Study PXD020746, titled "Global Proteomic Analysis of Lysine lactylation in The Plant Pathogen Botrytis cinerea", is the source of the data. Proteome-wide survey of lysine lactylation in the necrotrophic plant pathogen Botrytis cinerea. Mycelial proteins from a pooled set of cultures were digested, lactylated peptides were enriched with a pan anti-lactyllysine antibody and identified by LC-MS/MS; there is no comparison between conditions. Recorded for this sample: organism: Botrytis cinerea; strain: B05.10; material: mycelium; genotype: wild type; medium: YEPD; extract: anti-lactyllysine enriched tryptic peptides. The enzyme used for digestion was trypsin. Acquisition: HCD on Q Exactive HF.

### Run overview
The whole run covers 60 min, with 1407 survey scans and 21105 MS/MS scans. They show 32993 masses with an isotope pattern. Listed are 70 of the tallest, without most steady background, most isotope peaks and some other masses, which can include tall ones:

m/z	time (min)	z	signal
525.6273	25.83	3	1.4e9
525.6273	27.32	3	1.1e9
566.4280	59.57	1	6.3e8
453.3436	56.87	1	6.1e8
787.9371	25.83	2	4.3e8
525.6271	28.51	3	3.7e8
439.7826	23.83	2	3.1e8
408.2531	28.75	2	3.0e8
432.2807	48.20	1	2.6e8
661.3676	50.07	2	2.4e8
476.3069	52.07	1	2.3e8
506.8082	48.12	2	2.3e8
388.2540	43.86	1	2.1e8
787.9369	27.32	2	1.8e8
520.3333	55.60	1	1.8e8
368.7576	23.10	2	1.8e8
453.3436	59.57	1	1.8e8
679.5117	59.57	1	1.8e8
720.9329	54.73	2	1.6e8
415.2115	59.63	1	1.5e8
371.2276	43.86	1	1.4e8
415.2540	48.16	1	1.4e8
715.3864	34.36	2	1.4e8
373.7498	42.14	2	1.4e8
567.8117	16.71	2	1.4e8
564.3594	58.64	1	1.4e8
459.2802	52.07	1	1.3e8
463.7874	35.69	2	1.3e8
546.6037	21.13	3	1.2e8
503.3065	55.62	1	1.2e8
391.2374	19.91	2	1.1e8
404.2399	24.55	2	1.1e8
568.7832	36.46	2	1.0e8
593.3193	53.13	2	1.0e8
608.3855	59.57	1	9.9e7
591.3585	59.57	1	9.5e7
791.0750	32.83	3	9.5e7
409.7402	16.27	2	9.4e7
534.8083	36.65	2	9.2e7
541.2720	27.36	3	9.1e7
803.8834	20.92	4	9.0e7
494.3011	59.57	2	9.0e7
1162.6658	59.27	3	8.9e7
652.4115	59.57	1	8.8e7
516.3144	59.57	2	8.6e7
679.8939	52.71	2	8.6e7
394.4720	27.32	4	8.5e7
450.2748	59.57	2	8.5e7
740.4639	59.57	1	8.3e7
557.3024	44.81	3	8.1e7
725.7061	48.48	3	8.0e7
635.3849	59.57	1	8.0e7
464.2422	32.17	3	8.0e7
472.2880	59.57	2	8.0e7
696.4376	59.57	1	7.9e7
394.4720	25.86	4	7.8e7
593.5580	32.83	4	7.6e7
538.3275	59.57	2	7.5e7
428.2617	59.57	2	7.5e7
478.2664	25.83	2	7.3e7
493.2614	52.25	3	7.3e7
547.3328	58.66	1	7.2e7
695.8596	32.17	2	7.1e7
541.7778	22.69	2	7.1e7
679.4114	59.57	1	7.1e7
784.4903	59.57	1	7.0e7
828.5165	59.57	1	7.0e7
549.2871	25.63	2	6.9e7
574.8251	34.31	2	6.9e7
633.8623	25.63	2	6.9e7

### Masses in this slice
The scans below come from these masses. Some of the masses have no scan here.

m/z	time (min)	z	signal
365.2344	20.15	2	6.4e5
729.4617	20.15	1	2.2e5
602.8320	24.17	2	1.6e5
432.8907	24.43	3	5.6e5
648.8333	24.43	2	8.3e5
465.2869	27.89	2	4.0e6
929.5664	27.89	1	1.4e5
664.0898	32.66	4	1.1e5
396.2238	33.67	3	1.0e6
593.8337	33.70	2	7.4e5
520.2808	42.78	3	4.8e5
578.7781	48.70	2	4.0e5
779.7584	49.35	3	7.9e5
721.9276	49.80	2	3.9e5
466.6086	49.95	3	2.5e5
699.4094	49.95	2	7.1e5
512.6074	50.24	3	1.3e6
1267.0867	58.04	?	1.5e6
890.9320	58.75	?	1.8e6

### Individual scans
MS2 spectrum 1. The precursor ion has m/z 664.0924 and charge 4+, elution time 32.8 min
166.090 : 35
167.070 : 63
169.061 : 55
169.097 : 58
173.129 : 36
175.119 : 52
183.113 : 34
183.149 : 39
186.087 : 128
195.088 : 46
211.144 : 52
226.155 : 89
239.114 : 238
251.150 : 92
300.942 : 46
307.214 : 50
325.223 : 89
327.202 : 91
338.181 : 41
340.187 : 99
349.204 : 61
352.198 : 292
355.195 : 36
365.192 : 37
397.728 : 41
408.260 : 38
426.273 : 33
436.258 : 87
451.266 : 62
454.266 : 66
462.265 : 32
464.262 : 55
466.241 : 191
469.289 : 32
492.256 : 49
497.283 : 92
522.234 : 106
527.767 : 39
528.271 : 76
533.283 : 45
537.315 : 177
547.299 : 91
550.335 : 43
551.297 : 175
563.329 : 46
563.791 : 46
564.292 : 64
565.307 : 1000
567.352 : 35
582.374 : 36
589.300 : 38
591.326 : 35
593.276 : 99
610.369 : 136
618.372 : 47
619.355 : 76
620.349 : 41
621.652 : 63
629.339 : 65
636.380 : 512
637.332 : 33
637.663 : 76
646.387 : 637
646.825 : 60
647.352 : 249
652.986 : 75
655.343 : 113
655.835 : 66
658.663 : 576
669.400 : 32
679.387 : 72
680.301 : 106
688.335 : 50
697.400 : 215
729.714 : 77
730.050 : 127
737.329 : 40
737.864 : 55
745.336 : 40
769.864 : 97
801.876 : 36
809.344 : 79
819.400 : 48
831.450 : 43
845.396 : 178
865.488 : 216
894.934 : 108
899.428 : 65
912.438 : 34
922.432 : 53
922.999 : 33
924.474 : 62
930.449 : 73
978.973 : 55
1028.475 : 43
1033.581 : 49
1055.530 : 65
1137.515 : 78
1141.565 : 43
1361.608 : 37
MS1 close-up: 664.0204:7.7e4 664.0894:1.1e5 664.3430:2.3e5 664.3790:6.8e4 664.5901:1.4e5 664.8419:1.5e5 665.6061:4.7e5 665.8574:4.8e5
Call: RPGSVISPAVSIQSHSQLESASMER 99%
Marked peaks: 175.119 [y1]; 349.204 [b7^2+]; 355.195 [internal SPAV]; 397.728 [b8^2+]; 454.266 [internal PGSVI]; 466.241 [internal IQSH]; 469.289 [a5]; 497.283 [b5]; 522.234 [y4]; 582.374 [a6]; 593.276 [y5]; 610.369 [b6]; 652.986 [y18^3+]; 669.400 [a7]; 679.387 [b7-H2O]; 680.301 [y6]; 697.400 [b7]; 745.336 [y13^2+]; 801.876 [y14^2+]; 809.344 [y7]; 845.396 [y15^2+]; 865.488 [b9]; 894.934 [y16^2+]; 922.432 [y8]; 922.999 [b18^2+]; 930.449 [y17^2+]; 978.973 [y18^2+]; 1033.581 [b11-H2O]; 1137.515 [y10]; 1361.608 [y12]

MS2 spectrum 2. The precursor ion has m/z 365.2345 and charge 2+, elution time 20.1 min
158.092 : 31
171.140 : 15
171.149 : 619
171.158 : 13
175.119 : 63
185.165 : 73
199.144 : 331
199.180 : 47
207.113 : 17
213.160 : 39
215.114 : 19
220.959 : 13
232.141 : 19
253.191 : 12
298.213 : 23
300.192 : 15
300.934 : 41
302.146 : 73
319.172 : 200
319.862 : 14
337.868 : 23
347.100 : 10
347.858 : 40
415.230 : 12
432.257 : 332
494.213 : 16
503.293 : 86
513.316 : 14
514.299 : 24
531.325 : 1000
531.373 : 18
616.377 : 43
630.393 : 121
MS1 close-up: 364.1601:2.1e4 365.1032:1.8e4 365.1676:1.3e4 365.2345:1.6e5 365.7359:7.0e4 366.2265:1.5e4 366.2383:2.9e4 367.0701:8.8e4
Call: VVVISGR 99%
Marked peaks: 158.092 [y1-NH3]; 171.149 [a2]; 175.119 [y1]; 185.165 [internal VI-CO]; 199.144 [b2]; 213.160 [internal VI]; 215.114 [y2-NH3]; 232.141 [y2]; 298.213 [b3]; 300.192 [internal VIS]; 302.146 [y3-NH3]; 319.172 [y3]; 415.230 [y4-NH3]; 432.257 [y4]; 513.316 [y5-H2O]; 514.299 [y5-NH3]; 531.325 [y5]; 630.393 [y6]

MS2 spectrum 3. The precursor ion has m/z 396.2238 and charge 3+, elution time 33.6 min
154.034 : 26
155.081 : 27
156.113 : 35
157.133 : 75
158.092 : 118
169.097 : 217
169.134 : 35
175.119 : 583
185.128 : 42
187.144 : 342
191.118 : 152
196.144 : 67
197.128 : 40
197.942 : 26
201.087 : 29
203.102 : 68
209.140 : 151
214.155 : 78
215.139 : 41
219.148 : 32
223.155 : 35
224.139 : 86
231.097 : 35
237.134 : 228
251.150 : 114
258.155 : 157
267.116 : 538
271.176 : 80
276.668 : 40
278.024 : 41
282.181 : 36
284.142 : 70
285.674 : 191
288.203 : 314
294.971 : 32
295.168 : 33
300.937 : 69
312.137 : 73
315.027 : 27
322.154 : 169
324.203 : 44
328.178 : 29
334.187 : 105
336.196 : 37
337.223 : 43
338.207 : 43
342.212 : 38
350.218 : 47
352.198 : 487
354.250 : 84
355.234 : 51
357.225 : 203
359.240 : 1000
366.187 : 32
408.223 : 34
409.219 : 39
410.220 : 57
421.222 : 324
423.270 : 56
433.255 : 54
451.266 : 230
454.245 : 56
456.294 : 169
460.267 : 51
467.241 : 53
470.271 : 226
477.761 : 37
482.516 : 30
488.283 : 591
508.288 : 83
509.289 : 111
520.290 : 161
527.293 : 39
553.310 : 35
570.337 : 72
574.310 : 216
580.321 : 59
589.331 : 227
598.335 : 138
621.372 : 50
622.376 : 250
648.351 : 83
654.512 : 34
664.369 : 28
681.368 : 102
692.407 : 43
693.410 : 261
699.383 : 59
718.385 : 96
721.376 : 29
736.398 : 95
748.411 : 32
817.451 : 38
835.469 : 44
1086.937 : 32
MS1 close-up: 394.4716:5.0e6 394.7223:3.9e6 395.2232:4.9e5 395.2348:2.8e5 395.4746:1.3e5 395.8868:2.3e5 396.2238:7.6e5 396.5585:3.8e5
Call: TLHVFTEALR 99%
Marked peaks: 157.133 [internal AL-CO]; 158.092 [y1-NH3]; 175.119 [y1]; 185.128 [internal AL]; 187.144 [a2]; 197.128 [b2-H2O]; 201.087 [internal EA]; 203.102 [internal TE-CO]; 209.140 [internal HV-CO]; 215.139 [b2]; 223.155 [internal LH-CO]; 231.097 [internal TE]; 237.134 [internal HV]; 251.150 [internal LH]; 271.176 [y2-NH3]; 288.203 [y2]; 295.168 [y5^2+]; 324.203 [a3]; 334.187 [b3-H2O]; 342.212 [y3-NH3]; 350.218 [internal LHV]; 352.198 [b3]; 359.240 [y3]; 423.270 [a4]; 433.255 [b4-H2O]; 451.266 [b4]; 470.271 [y4-H2O]; 477.761 [y8-H2O^2+]; 488.283 [y4]; 570.337 [a5]; 580.321 [b5-H2O]; 589.331 [y5]; 598.335 [b5]; 681.368 [b6-H2O]; 699.383 [b6]; 718.385 [y6-H2O]; 736.398 [y6]; 817.451 [y7-H2O]; 835.469 [y7]

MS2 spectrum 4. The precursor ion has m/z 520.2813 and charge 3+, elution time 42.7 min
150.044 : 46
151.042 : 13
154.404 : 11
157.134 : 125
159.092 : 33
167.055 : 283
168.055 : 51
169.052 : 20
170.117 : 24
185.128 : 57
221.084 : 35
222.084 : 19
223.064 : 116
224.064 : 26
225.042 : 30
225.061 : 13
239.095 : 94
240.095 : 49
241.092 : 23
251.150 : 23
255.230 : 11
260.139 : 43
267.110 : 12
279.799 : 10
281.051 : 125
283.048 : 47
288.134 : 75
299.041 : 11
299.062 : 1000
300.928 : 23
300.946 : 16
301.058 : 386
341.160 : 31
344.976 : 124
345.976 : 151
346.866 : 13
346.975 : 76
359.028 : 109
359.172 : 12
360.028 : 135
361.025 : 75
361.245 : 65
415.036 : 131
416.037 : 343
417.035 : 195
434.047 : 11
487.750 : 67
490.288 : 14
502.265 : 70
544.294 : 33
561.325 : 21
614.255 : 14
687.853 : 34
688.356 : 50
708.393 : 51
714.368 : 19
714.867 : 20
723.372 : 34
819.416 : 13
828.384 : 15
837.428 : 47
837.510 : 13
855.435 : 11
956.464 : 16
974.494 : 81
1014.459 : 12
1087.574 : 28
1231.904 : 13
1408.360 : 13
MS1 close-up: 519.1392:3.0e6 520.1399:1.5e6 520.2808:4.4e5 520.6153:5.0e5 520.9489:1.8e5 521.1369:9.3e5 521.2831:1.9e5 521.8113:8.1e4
Call: LATWIHEFAEK(+86.04)K 40% or something unlisted 60%
Marked peaks: 157.134 [a2]; 159.092 [imm. W]; 185.128 [b2]; 361.245 [y2]; 487.750 [y7^2+]; 490.288 [y3]; 544.294 [y8^2+]; 561.325 [y4]; 687.853 [y10^2+]; 688.356 [y10^2+ isotope]; 708.393 [y5]; 714.368 [y11-H2O^2+]; 714.867 [y11-NH3^2+]; 723.372 [y11^2+]; 837.428 [y6]; 974.494 [y7]; 1087.574 [y8]

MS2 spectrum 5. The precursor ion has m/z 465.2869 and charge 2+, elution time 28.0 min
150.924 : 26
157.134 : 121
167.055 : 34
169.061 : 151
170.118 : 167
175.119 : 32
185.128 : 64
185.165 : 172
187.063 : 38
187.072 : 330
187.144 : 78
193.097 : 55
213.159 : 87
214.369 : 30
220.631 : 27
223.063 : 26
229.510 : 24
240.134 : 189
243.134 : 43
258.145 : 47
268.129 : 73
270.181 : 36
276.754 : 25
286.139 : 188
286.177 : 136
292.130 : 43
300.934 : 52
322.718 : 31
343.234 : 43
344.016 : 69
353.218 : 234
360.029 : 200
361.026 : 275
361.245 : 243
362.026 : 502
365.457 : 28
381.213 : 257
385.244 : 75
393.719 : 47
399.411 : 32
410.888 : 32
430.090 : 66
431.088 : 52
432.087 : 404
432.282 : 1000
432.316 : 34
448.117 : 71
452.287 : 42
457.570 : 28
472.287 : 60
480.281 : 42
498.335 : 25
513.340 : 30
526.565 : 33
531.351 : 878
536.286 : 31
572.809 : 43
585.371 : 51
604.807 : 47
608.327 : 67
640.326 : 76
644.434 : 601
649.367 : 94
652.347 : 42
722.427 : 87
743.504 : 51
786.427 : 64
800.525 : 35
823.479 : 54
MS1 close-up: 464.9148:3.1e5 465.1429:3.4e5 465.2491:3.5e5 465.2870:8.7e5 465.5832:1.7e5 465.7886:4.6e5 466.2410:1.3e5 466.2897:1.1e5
Call: EGVLVAK(+86.04)K 85% or something unlisted 15%
Marked peaks: 169.061 [b2-H2O]; 185.165 [internal VL-CO]; 187.072 [b2]; 213.159 [internal VL]; 258.145 [a3]; 268.129 [b3-H2O]; 270.181 [internal GVL]; 286.139 [b3]; 286.177 [internal AK(+86.04)]; 322.718 [y5^2+]; 343.234 [y2-H2O]; 361.245 [y2]; 381.213 [b4-H2O]; 385.244 [internal VAK(+86.04)]; 432.282 [y3]; 480.281 [b5-H2O]; 513.340 [y4-H2O]; 531.351 [y4]; 644.434 [y5]; 743.504 [y6]; 800.525 [y7]

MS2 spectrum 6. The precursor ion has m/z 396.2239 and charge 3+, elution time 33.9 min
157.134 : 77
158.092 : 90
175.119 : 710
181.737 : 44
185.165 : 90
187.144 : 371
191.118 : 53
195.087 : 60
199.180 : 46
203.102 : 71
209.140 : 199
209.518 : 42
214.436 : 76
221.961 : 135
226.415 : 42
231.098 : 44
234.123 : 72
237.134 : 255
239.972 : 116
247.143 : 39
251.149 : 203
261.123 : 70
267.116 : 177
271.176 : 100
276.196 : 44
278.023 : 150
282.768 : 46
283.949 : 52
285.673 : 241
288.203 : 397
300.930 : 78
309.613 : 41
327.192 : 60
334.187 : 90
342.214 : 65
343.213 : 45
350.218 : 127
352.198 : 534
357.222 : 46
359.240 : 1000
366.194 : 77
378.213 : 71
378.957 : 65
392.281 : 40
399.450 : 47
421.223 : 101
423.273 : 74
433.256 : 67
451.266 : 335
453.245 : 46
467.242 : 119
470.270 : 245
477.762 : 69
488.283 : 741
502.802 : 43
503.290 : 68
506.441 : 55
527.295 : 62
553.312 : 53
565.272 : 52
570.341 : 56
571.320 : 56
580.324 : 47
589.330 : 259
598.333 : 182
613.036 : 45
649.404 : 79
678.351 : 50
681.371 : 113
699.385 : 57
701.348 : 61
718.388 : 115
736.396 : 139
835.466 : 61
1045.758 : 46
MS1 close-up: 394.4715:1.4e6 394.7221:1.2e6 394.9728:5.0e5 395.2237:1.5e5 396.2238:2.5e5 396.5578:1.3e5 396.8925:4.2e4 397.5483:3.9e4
Same precursor as scan 3 and at about the same time. The peaks in common include scan 3's b6, y1, y2, y3, y4, y5, y6 and y7.
Call: TLHVFTEALR 99%
Marked peaks: 158.092 [y1-NH3]; 175.119 [y1]; 187.144 [a2]; 203.102 [internal TE-CO]; 209.140 [internal HV-CO]; 231.098 [internal TE]; 237.134 [internal HV]; 247.143 [internal VF]; 251.149 [internal LH]; 271.176 [y2-NH3]; 288.203 [y2]; 334.187 [b3-H2O]; 342.214 [y3-NH3]; 350.218 [internal LHV]; 352.198 [b3]; 359.240 [y3]; 423.273 [a4]; 433.256 [b4-H2O]; 451.266 [b4]; 470.270 [y4-H2O]; 477.762 [y8-H2O^2+]; 488.283 [y4]; 570.341 [a5]; 571.320 [y5-H2O]; 580.324 [b5-H2O]; 589.330 [y5]; 598.333 [b5]; 681.371 [b6-H2O]; 699.385 [b6]; 718.388 [y6-H2O]; 736.396 [y6]; 835.466 [y7]

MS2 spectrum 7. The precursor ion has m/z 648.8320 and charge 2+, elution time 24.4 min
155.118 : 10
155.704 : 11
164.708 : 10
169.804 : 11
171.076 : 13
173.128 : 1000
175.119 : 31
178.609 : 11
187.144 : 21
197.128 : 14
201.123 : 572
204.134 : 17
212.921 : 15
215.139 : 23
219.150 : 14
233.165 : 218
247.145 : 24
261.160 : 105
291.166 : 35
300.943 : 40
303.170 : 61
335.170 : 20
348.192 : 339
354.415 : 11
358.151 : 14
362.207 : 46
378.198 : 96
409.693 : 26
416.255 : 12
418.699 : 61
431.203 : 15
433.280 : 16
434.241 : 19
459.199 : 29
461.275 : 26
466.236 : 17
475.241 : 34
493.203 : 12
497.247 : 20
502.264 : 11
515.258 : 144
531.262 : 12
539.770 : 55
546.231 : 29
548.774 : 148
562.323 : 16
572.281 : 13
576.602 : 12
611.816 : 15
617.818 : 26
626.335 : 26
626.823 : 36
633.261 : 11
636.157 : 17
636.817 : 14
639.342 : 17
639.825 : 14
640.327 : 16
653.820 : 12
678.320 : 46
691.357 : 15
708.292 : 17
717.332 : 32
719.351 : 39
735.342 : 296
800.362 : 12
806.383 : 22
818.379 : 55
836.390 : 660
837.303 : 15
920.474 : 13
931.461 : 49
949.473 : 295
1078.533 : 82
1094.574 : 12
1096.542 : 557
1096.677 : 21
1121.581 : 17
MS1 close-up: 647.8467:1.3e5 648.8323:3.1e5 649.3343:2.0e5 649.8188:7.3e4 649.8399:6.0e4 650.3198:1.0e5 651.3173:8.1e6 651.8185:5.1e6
Call: TVFLTGYHSSGK 99%
Marked peaks: 173.128 [a2]; 187.144 [internal LT-CO]; 197.128 [internal LT-H2O]; 201.123 [b2]; 204.134 [y2]; 215.139 [internal LT]; 219.150 [internal VF-CO]; 233.165 [internal FL-CO]; 247.145 [internal VF]; 261.160 [internal FL]; 291.166 [y3]; 348.192 [b3]; 358.151 [internal GYH]; 362.207 [internal FLT]; 378.198 [y4]; 409.693 [y8-H2O^2+]; 418.699 [y8^2+]; 433.280 [a4]; 459.199 [internal TGYH]; 461.275 [b4]; 466.236 [y9-H2O^2+]; 475.241 [y9^2+]; 497.247 [y5-H2O]; 515.258 [y5]; 539.770 [y10-H2O^2+]; 548.774 [y10^2+]; 562.323 [b5]; 639.825 [precursor-H2O^2+]; 640.327 [precursor-H2O^2+ isotope]; 678.320 [y6]; 717.332 [y7-H2O]; 735.342 [y7]; 818.379 [y8-H2O]; 836.390 [y8]; 931.461 [y9-H2O]; 949.473 [y9]; 1078.533 [y10-H2O]; 1096.542 [y10]

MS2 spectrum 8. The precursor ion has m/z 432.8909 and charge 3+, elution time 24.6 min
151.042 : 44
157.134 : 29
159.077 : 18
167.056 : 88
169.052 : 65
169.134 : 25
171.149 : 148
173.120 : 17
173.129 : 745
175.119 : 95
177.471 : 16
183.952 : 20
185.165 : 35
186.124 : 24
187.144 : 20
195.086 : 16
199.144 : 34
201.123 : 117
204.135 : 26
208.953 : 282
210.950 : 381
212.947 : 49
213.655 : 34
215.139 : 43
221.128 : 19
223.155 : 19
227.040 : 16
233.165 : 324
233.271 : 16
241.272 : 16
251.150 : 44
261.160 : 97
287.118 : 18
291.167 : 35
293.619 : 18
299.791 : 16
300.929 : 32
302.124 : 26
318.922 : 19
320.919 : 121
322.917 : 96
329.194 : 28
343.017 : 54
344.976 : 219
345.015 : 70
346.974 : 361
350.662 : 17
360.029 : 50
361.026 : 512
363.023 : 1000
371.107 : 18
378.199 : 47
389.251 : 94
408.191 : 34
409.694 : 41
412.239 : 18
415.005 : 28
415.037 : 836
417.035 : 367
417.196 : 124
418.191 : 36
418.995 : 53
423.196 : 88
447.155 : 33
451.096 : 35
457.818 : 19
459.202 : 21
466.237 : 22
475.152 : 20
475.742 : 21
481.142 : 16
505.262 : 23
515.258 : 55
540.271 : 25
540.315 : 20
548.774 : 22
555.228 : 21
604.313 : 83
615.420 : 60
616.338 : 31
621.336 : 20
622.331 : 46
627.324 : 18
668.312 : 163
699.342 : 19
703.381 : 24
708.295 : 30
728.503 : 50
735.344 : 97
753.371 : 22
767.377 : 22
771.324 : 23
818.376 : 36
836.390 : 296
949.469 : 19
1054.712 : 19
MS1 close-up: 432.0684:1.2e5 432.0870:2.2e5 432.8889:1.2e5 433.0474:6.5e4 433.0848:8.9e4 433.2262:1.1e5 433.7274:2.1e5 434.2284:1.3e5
Same neutral mass as scan 7, in a different charge state and at about the same time. Recurring here: that scan's y2, y3, y4, y5, y7, y8, y9 and y10^2+.
Call: TVFLTGYHSSGK 95%
Marked peaks: 173.129 [a2]; 186.124 [y2-H2O]; 201.123 [b2]; 204.135 [y2]; 291.167 [y3]; 378.199 [y4]; 409.694 [y8-H2O^2+]; 466.237 [y9-H2O^2+]; 515.258 [y5]; 548.774 [y10^2+]; 735.344 [y7]; 818.376 [y8-H2O]; 836.390 [y8]; 949.469 [y9]

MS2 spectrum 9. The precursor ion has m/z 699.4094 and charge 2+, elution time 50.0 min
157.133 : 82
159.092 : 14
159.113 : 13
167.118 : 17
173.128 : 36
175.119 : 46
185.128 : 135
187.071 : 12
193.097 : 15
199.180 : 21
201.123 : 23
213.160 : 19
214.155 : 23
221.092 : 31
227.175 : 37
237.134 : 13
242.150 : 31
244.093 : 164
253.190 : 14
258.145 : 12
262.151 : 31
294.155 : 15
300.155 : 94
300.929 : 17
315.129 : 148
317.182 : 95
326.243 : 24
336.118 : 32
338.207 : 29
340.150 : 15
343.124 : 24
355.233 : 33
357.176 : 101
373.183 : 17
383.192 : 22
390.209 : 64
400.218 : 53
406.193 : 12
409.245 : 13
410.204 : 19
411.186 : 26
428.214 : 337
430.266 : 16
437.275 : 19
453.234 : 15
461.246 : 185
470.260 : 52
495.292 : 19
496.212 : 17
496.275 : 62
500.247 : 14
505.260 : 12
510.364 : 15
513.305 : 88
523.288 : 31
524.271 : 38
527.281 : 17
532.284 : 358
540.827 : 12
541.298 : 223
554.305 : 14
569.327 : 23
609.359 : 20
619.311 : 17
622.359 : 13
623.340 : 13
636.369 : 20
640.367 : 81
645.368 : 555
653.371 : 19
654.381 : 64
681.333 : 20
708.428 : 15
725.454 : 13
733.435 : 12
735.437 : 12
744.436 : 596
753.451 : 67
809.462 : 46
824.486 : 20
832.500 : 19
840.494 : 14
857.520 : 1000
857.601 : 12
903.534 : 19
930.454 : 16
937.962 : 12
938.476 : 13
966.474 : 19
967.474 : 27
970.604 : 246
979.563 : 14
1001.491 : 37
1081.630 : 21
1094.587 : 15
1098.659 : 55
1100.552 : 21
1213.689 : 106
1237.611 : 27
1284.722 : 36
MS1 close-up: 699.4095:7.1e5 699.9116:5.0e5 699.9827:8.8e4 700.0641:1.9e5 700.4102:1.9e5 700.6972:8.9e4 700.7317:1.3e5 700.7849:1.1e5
Call: IADQILVIAAQSR 99%
Marked peaks: 157.133 [a2]; 167.118 [b2-H2O]; 175.119 [y1]; 185.128 [b2]; 187.071 [internal AD]; 199.180 [internal IL-CO]; 213.160 [internal LV]; 214.155 [internal QI-CO]; 227.175 [internal IL]; 242.150 [internal QI]; 244.093 [internal DQ]; 262.151 [y2]; 300.155 [b3]; 315.129 [internal ADQ]; 326.243 [internal ILV]; 355.233 [internal QIL]; 357.176 [internal DQI]; 373.183 [y3-NH3]; 390.209 [y3]; 400.218 [a4]; 410.204 [b4-H2O]; 411.186 [b4-NH3]; 428.214 [b4]; 461.246 [y4]; 470.260 [internal DQIL]; 513.305 [a5]; 523.288 [b5-H2O]; 524.271 [b5-NH3]; 532.284 [y5]; 540.827 [y10-H2O^2+]; 541.298 [b5]; 636.369 [b6-H2O]; 645.368 [y6]; 654.381 [b6]; 725.454 [a7]; 735.437 [b7-H2O]; 744.436 [y7]; 753.451 [b7]; 840.494 [y8-NH3]; 857.520 [y8]; 970.604 [y9]; 1081.630 [y10-NH3]; 1098.659 [y10]; 1213.689 [y11]; 1284.722 [y12]

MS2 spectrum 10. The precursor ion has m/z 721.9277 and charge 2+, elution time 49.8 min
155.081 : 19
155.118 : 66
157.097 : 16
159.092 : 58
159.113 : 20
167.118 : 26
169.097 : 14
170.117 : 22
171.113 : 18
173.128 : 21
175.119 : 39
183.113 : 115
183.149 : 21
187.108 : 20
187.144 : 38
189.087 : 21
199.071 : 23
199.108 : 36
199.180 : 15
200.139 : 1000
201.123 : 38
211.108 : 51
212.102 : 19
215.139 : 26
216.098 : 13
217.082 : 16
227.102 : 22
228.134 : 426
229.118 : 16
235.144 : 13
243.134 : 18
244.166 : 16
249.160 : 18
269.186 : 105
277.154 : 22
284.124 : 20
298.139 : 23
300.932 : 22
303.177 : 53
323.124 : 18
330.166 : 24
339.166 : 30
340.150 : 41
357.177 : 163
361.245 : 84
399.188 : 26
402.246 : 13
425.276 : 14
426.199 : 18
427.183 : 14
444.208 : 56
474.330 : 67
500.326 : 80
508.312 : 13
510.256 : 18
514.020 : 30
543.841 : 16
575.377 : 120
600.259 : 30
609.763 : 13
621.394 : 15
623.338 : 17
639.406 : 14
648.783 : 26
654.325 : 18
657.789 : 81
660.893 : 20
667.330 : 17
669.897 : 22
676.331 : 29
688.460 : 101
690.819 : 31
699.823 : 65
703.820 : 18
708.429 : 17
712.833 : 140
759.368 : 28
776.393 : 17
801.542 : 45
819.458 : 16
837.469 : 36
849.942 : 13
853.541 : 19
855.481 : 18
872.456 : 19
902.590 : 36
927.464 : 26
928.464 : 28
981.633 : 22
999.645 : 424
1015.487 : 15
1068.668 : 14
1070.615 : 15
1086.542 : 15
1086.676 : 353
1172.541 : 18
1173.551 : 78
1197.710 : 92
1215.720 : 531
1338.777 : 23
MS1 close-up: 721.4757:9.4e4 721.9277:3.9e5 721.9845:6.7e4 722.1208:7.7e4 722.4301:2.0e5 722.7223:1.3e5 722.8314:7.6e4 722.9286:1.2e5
Call: NIESPTLLTLK(+86.04)K 50% or NIESPTLLTLKK(+86.04) 40%
Marked peaks (first sequence): 171.113 [internal PT-CO]; 187.144 [internal TL-CO]; 189.087 [internal ES-CO]; 199.071 [internal ES-H2O]; 199.108 [internal PT]; 200.139 [a2]; 211.108 [b2-NH3]; 215.139 [internal TL]; 217.082 [internal ES]; 228.134 [b2]; 243.134 [internal IE]; 330.166 [internal IES]; 339.166 [b3-H2O]; 340.150 [b3-NH3]; 357.177 [b3]; 361.245 [y2]; 425.276 [internal PTLL]; 426.199 [b4-H2O]; 427.183 [b4-NH3]; 444.208 [b4]; 474.330 [y3]; 500.326 [y8^2+]; 543.841 [y9^2+]; 575.377 [y4]; 639.406 [internal PTLLTL]; 688.460 [y5]; 801.542 [y6]; 902.590 [y7]; 981.633 [y8-H2O]; 999.645 [y8]; 1068.668 [y9-H2O]; 1086.676 [y9]; 1197.710 [y10-H2O]; 1215.720 [y10]

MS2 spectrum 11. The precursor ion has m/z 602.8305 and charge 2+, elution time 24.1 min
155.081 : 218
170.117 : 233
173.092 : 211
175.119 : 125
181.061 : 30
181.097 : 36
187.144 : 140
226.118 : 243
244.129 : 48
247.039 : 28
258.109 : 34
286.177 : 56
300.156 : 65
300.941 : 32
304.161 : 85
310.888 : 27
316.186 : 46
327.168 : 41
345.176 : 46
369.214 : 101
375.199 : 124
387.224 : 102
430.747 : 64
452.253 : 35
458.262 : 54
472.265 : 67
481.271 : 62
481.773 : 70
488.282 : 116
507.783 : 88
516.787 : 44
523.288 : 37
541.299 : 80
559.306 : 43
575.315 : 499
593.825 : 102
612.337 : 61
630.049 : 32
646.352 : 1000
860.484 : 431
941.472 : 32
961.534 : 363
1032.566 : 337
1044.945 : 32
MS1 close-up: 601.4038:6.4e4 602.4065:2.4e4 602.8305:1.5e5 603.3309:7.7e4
Call: ATATK(+86.04)ASLAER 90%
Marked peaks: 155.081 [b2-H2O]; 173.092 [b2]; 175.119 [y1]; 226.118 [b3-H2O]; 244.129 [b3]; 286.177 [internal K(+86.04)A]; 304.161 [y2]; 316.186 [internal TK(+86.04)]; 327.168 [b4-H2O]; 345.176 [b4]; 369.214 [internal ATK(+86.04)-H2O]; 375.199 [y3]; 387.224 [internal ATK(+86.04)]; 430.747 [y7^2+]; 458.262 [internal ATK(+86.04)A]; 472.265 [y8-H2O^2+]; 481.271 [y8^2+]; 481.773 [y8^2+ isotope]; 488.282 [y4]; 507.783 [y9-H2O^2+]; 516.787 [y9^2+]; 541.299 [b5-H2O]; 559.306 [b5]; 575.315 [y5]; 593.825 [precursor-H2O^2+]; 612.337 [b6-H2O]; 646.352 [y6]; 860.484 [y7]; 961.534 [y8]; 1032.566 [y9]

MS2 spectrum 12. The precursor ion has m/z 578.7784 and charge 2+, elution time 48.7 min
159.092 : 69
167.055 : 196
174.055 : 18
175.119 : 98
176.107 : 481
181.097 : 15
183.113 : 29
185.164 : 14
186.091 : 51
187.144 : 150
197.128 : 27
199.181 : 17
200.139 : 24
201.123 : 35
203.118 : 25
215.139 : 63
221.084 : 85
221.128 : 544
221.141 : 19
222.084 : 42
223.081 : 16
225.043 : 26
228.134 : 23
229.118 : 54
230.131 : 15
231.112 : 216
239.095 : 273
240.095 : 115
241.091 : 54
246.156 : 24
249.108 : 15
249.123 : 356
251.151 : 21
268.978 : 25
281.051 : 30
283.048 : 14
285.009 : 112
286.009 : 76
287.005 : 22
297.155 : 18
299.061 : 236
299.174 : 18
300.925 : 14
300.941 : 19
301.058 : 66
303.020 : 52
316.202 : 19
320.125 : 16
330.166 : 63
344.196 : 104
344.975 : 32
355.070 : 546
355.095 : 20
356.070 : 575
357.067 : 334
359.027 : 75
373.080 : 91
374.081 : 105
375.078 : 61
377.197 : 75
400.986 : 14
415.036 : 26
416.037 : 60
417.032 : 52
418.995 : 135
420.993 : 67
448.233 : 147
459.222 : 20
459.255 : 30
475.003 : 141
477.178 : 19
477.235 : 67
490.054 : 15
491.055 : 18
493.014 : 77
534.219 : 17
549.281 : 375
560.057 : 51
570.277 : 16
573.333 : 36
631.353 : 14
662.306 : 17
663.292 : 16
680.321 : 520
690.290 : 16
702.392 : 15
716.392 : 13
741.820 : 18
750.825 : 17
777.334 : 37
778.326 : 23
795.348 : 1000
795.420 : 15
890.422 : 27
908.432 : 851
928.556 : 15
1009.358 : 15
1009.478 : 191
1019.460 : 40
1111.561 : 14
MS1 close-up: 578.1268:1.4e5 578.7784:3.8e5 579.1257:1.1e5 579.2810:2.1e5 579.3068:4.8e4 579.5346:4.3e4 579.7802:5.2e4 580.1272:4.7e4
Call: FTIDMTAMAR 99%
Marked peaks: 175.119 [y1]; 187.144 [internal TI-CO]; 197.128 [internal TI-H2O]; 201.123 [internal ID-CO]; 215.139 [internal TI]; 221.128 [a2]; 229.118 [internal ID]; 231.112 [b2-H2O]; 246.156 [y2]; 249.123 [b2]; 330.166 [internal TID]; 344.196 [b3-H2O]; 377.197 [y3]; 448.233 [y4]; 459.222 [b4-H2O]; 477.235 [b4]; 549.281 [y5]; 662.306 [y6-H2O]; 663.292 [y6-NH3]; 680.321 [y6]; 777.334 [y7-H2O]; 778.326 [y7-NH3]; 795.348 [y7]; 890.422 [y8-H2O]; 908.432 [y8]; 1009.478 [y9]

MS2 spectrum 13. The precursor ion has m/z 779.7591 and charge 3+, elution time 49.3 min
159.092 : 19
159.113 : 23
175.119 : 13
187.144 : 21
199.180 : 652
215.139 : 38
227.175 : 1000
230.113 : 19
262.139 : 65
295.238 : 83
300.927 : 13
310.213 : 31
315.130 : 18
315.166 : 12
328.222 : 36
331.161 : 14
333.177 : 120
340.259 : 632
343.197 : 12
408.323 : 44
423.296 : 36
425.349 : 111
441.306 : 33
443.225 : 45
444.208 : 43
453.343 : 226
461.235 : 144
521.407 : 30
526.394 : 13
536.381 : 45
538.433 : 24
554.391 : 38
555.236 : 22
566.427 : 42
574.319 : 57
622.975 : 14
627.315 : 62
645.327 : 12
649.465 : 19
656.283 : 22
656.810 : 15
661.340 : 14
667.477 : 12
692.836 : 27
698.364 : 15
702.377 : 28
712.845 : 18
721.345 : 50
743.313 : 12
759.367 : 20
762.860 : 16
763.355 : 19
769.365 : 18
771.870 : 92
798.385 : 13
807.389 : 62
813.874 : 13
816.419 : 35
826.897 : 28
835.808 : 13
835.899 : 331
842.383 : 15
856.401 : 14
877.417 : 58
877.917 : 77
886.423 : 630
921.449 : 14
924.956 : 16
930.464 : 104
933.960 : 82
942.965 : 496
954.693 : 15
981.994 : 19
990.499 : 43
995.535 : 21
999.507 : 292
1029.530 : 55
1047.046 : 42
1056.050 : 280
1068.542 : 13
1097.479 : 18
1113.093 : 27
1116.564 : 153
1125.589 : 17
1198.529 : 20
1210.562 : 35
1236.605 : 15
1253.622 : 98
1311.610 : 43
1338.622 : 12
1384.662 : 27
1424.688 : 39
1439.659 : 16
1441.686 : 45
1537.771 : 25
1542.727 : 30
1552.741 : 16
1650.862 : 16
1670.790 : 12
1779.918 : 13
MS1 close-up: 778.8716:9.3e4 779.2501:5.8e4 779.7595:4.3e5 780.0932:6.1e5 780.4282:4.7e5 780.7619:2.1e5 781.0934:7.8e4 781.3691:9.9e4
Call: LLLLLTGATGMHSVNNQIQADK 99%
Marked peaks: 187.144 [internal LT-CO]; 199.180 [a2]; 215.139 [internal LT]; 227.175 [b2]; 230.113 [internal TGA]; 262.139 [y2]; 310.213 [internal LLT-H2O]; 315.130 [internal QAD]; 315.166 [y3-H2O]; 328.222 [internal LLT]; 331.161 [internal TGAT]; 333.177 [y3]; 340.259 [b3]; 343.197 [internal LTGA]; 425.349 [a4]; 441.306 [internal LLLT]; 443.225 [y4-H2O]; 444.208 [y4-NH3]; 453.343 [b4]; 461.235 [y4]; 538.433 [a5]; 566.427 [b5]; 574.319 [y5]; 627.315 [y11^2+]; 649.465 [b6-H2O]; 667.477 [b6]; 692.836 [y12^2+]; 702.377 [y6]; 721.345 [y13^2+]; 762.860 [y14-H2O^2+]; 763.355 [y14-NH3^2+]; 771.870 [y14^2+]; 798.385 [y15-H2O^2+]; 807.389 [y15^2+]; 816.419 [y7]; 826.897 [y16-H2O^2+]; 835.899 [y16^2+]; 877.417 [y17-H2O^2+]; 877.917 [y17-NH3^2+]; 886.423 [y17^2+]; 930.464 [y8]; 933.960 [y18-H2O^2+]; 942.965 [y18^2+]; 990.499 [y19-H2O^2+]; 999.507 [y19^2+]; 1029.530 [y9]; 1047.046 [y20-H2O^2+]; 1056.050 [y20^2+]; 1116.564 [y10]; 1236.605 [y11-NH3]; 1253.622 [y11]; 1384.662 [y12]; 1441.686 [y13]; 1542.727 [y14]; 1670.790 [y16]

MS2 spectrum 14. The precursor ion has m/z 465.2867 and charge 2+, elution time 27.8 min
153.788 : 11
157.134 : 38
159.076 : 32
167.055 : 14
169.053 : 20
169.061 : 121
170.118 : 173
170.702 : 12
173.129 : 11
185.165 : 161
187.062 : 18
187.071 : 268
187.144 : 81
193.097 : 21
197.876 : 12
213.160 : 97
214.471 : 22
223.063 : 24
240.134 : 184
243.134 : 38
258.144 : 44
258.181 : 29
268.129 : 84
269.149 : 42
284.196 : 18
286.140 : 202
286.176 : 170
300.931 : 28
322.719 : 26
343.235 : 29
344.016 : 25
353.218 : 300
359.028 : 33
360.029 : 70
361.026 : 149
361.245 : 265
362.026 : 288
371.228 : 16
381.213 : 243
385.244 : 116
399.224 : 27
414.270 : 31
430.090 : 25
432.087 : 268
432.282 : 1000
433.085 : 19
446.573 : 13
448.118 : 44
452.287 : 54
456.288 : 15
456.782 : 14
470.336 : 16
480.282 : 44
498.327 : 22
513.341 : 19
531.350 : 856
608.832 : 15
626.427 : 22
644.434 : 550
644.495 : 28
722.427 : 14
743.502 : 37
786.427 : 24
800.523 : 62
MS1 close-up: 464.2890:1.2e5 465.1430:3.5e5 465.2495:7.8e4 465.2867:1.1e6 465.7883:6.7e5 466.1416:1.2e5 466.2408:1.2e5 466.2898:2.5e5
Same precursor as scan 5 and at about the same time. Shared peaks include scan 5's b3, y2, y3, y4, y5, y5^2+, y6 and y7.
Call: EGVLVAK(+86.04)K 85% or something unlisted 15%
Marked peaks: 159.076 [a2]; 169.061 [b2-H2O]; 185.165 [internal VL-CO]; 187.071 [b2]; 213.160 [internal VL]; 258.144 [a3]; 258.181 [internal AK(+86.04)-CO]; 268.129 [b3-H2O]; 284.196 [internal LVA]; 286.140 [b3]; 286.176 [internal AK(+86.04)]; 322.719 [y5^2+]; 343.235 [y2-H2O]; 361.245 [y2]; 371.228 [a4]; 381.213 [b4-H2O]; 385.244 [internal VAK(+86.04)]; 399.224 [b4]; 414.270 [y3-H2O]; 432.282 [y3]; 480.282 [b5-H2O]; 498.327 [internal LVAK(+86.04)]; 513.341 [y4-H2O]; 531.350 [y4]; 644.434 [y5]; 743.502 [y6]; 800.523 [y7]

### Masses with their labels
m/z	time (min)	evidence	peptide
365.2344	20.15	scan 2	VVVISGR
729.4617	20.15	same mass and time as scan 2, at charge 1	VVVISGR
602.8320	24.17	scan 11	ATATK(+86.04)ASLAER
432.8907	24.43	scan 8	TVFLTGYHSSGK
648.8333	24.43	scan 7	TVFLTGYHSSGK
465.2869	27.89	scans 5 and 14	EGVLVAK(+86.04)K
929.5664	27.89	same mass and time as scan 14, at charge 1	EGVLVAK(+86.04)K
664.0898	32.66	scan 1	RPGSVISPAVSIQSHSQLESASMER
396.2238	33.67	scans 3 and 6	TLHVFTEALR
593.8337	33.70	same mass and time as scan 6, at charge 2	TLHVFTEALR
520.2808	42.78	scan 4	LATWIHEFAEK(+86.04)K (only a guess)
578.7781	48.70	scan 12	FTIDMTAMAR
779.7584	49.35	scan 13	LLLLLTGATGMHSVNNQIQADK
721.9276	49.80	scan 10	NIESPTLLTLK(+86.04)K (site uncertain)
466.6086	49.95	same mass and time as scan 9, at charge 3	IADQILVIAAQSR
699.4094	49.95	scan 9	IADQILVIAAQSR
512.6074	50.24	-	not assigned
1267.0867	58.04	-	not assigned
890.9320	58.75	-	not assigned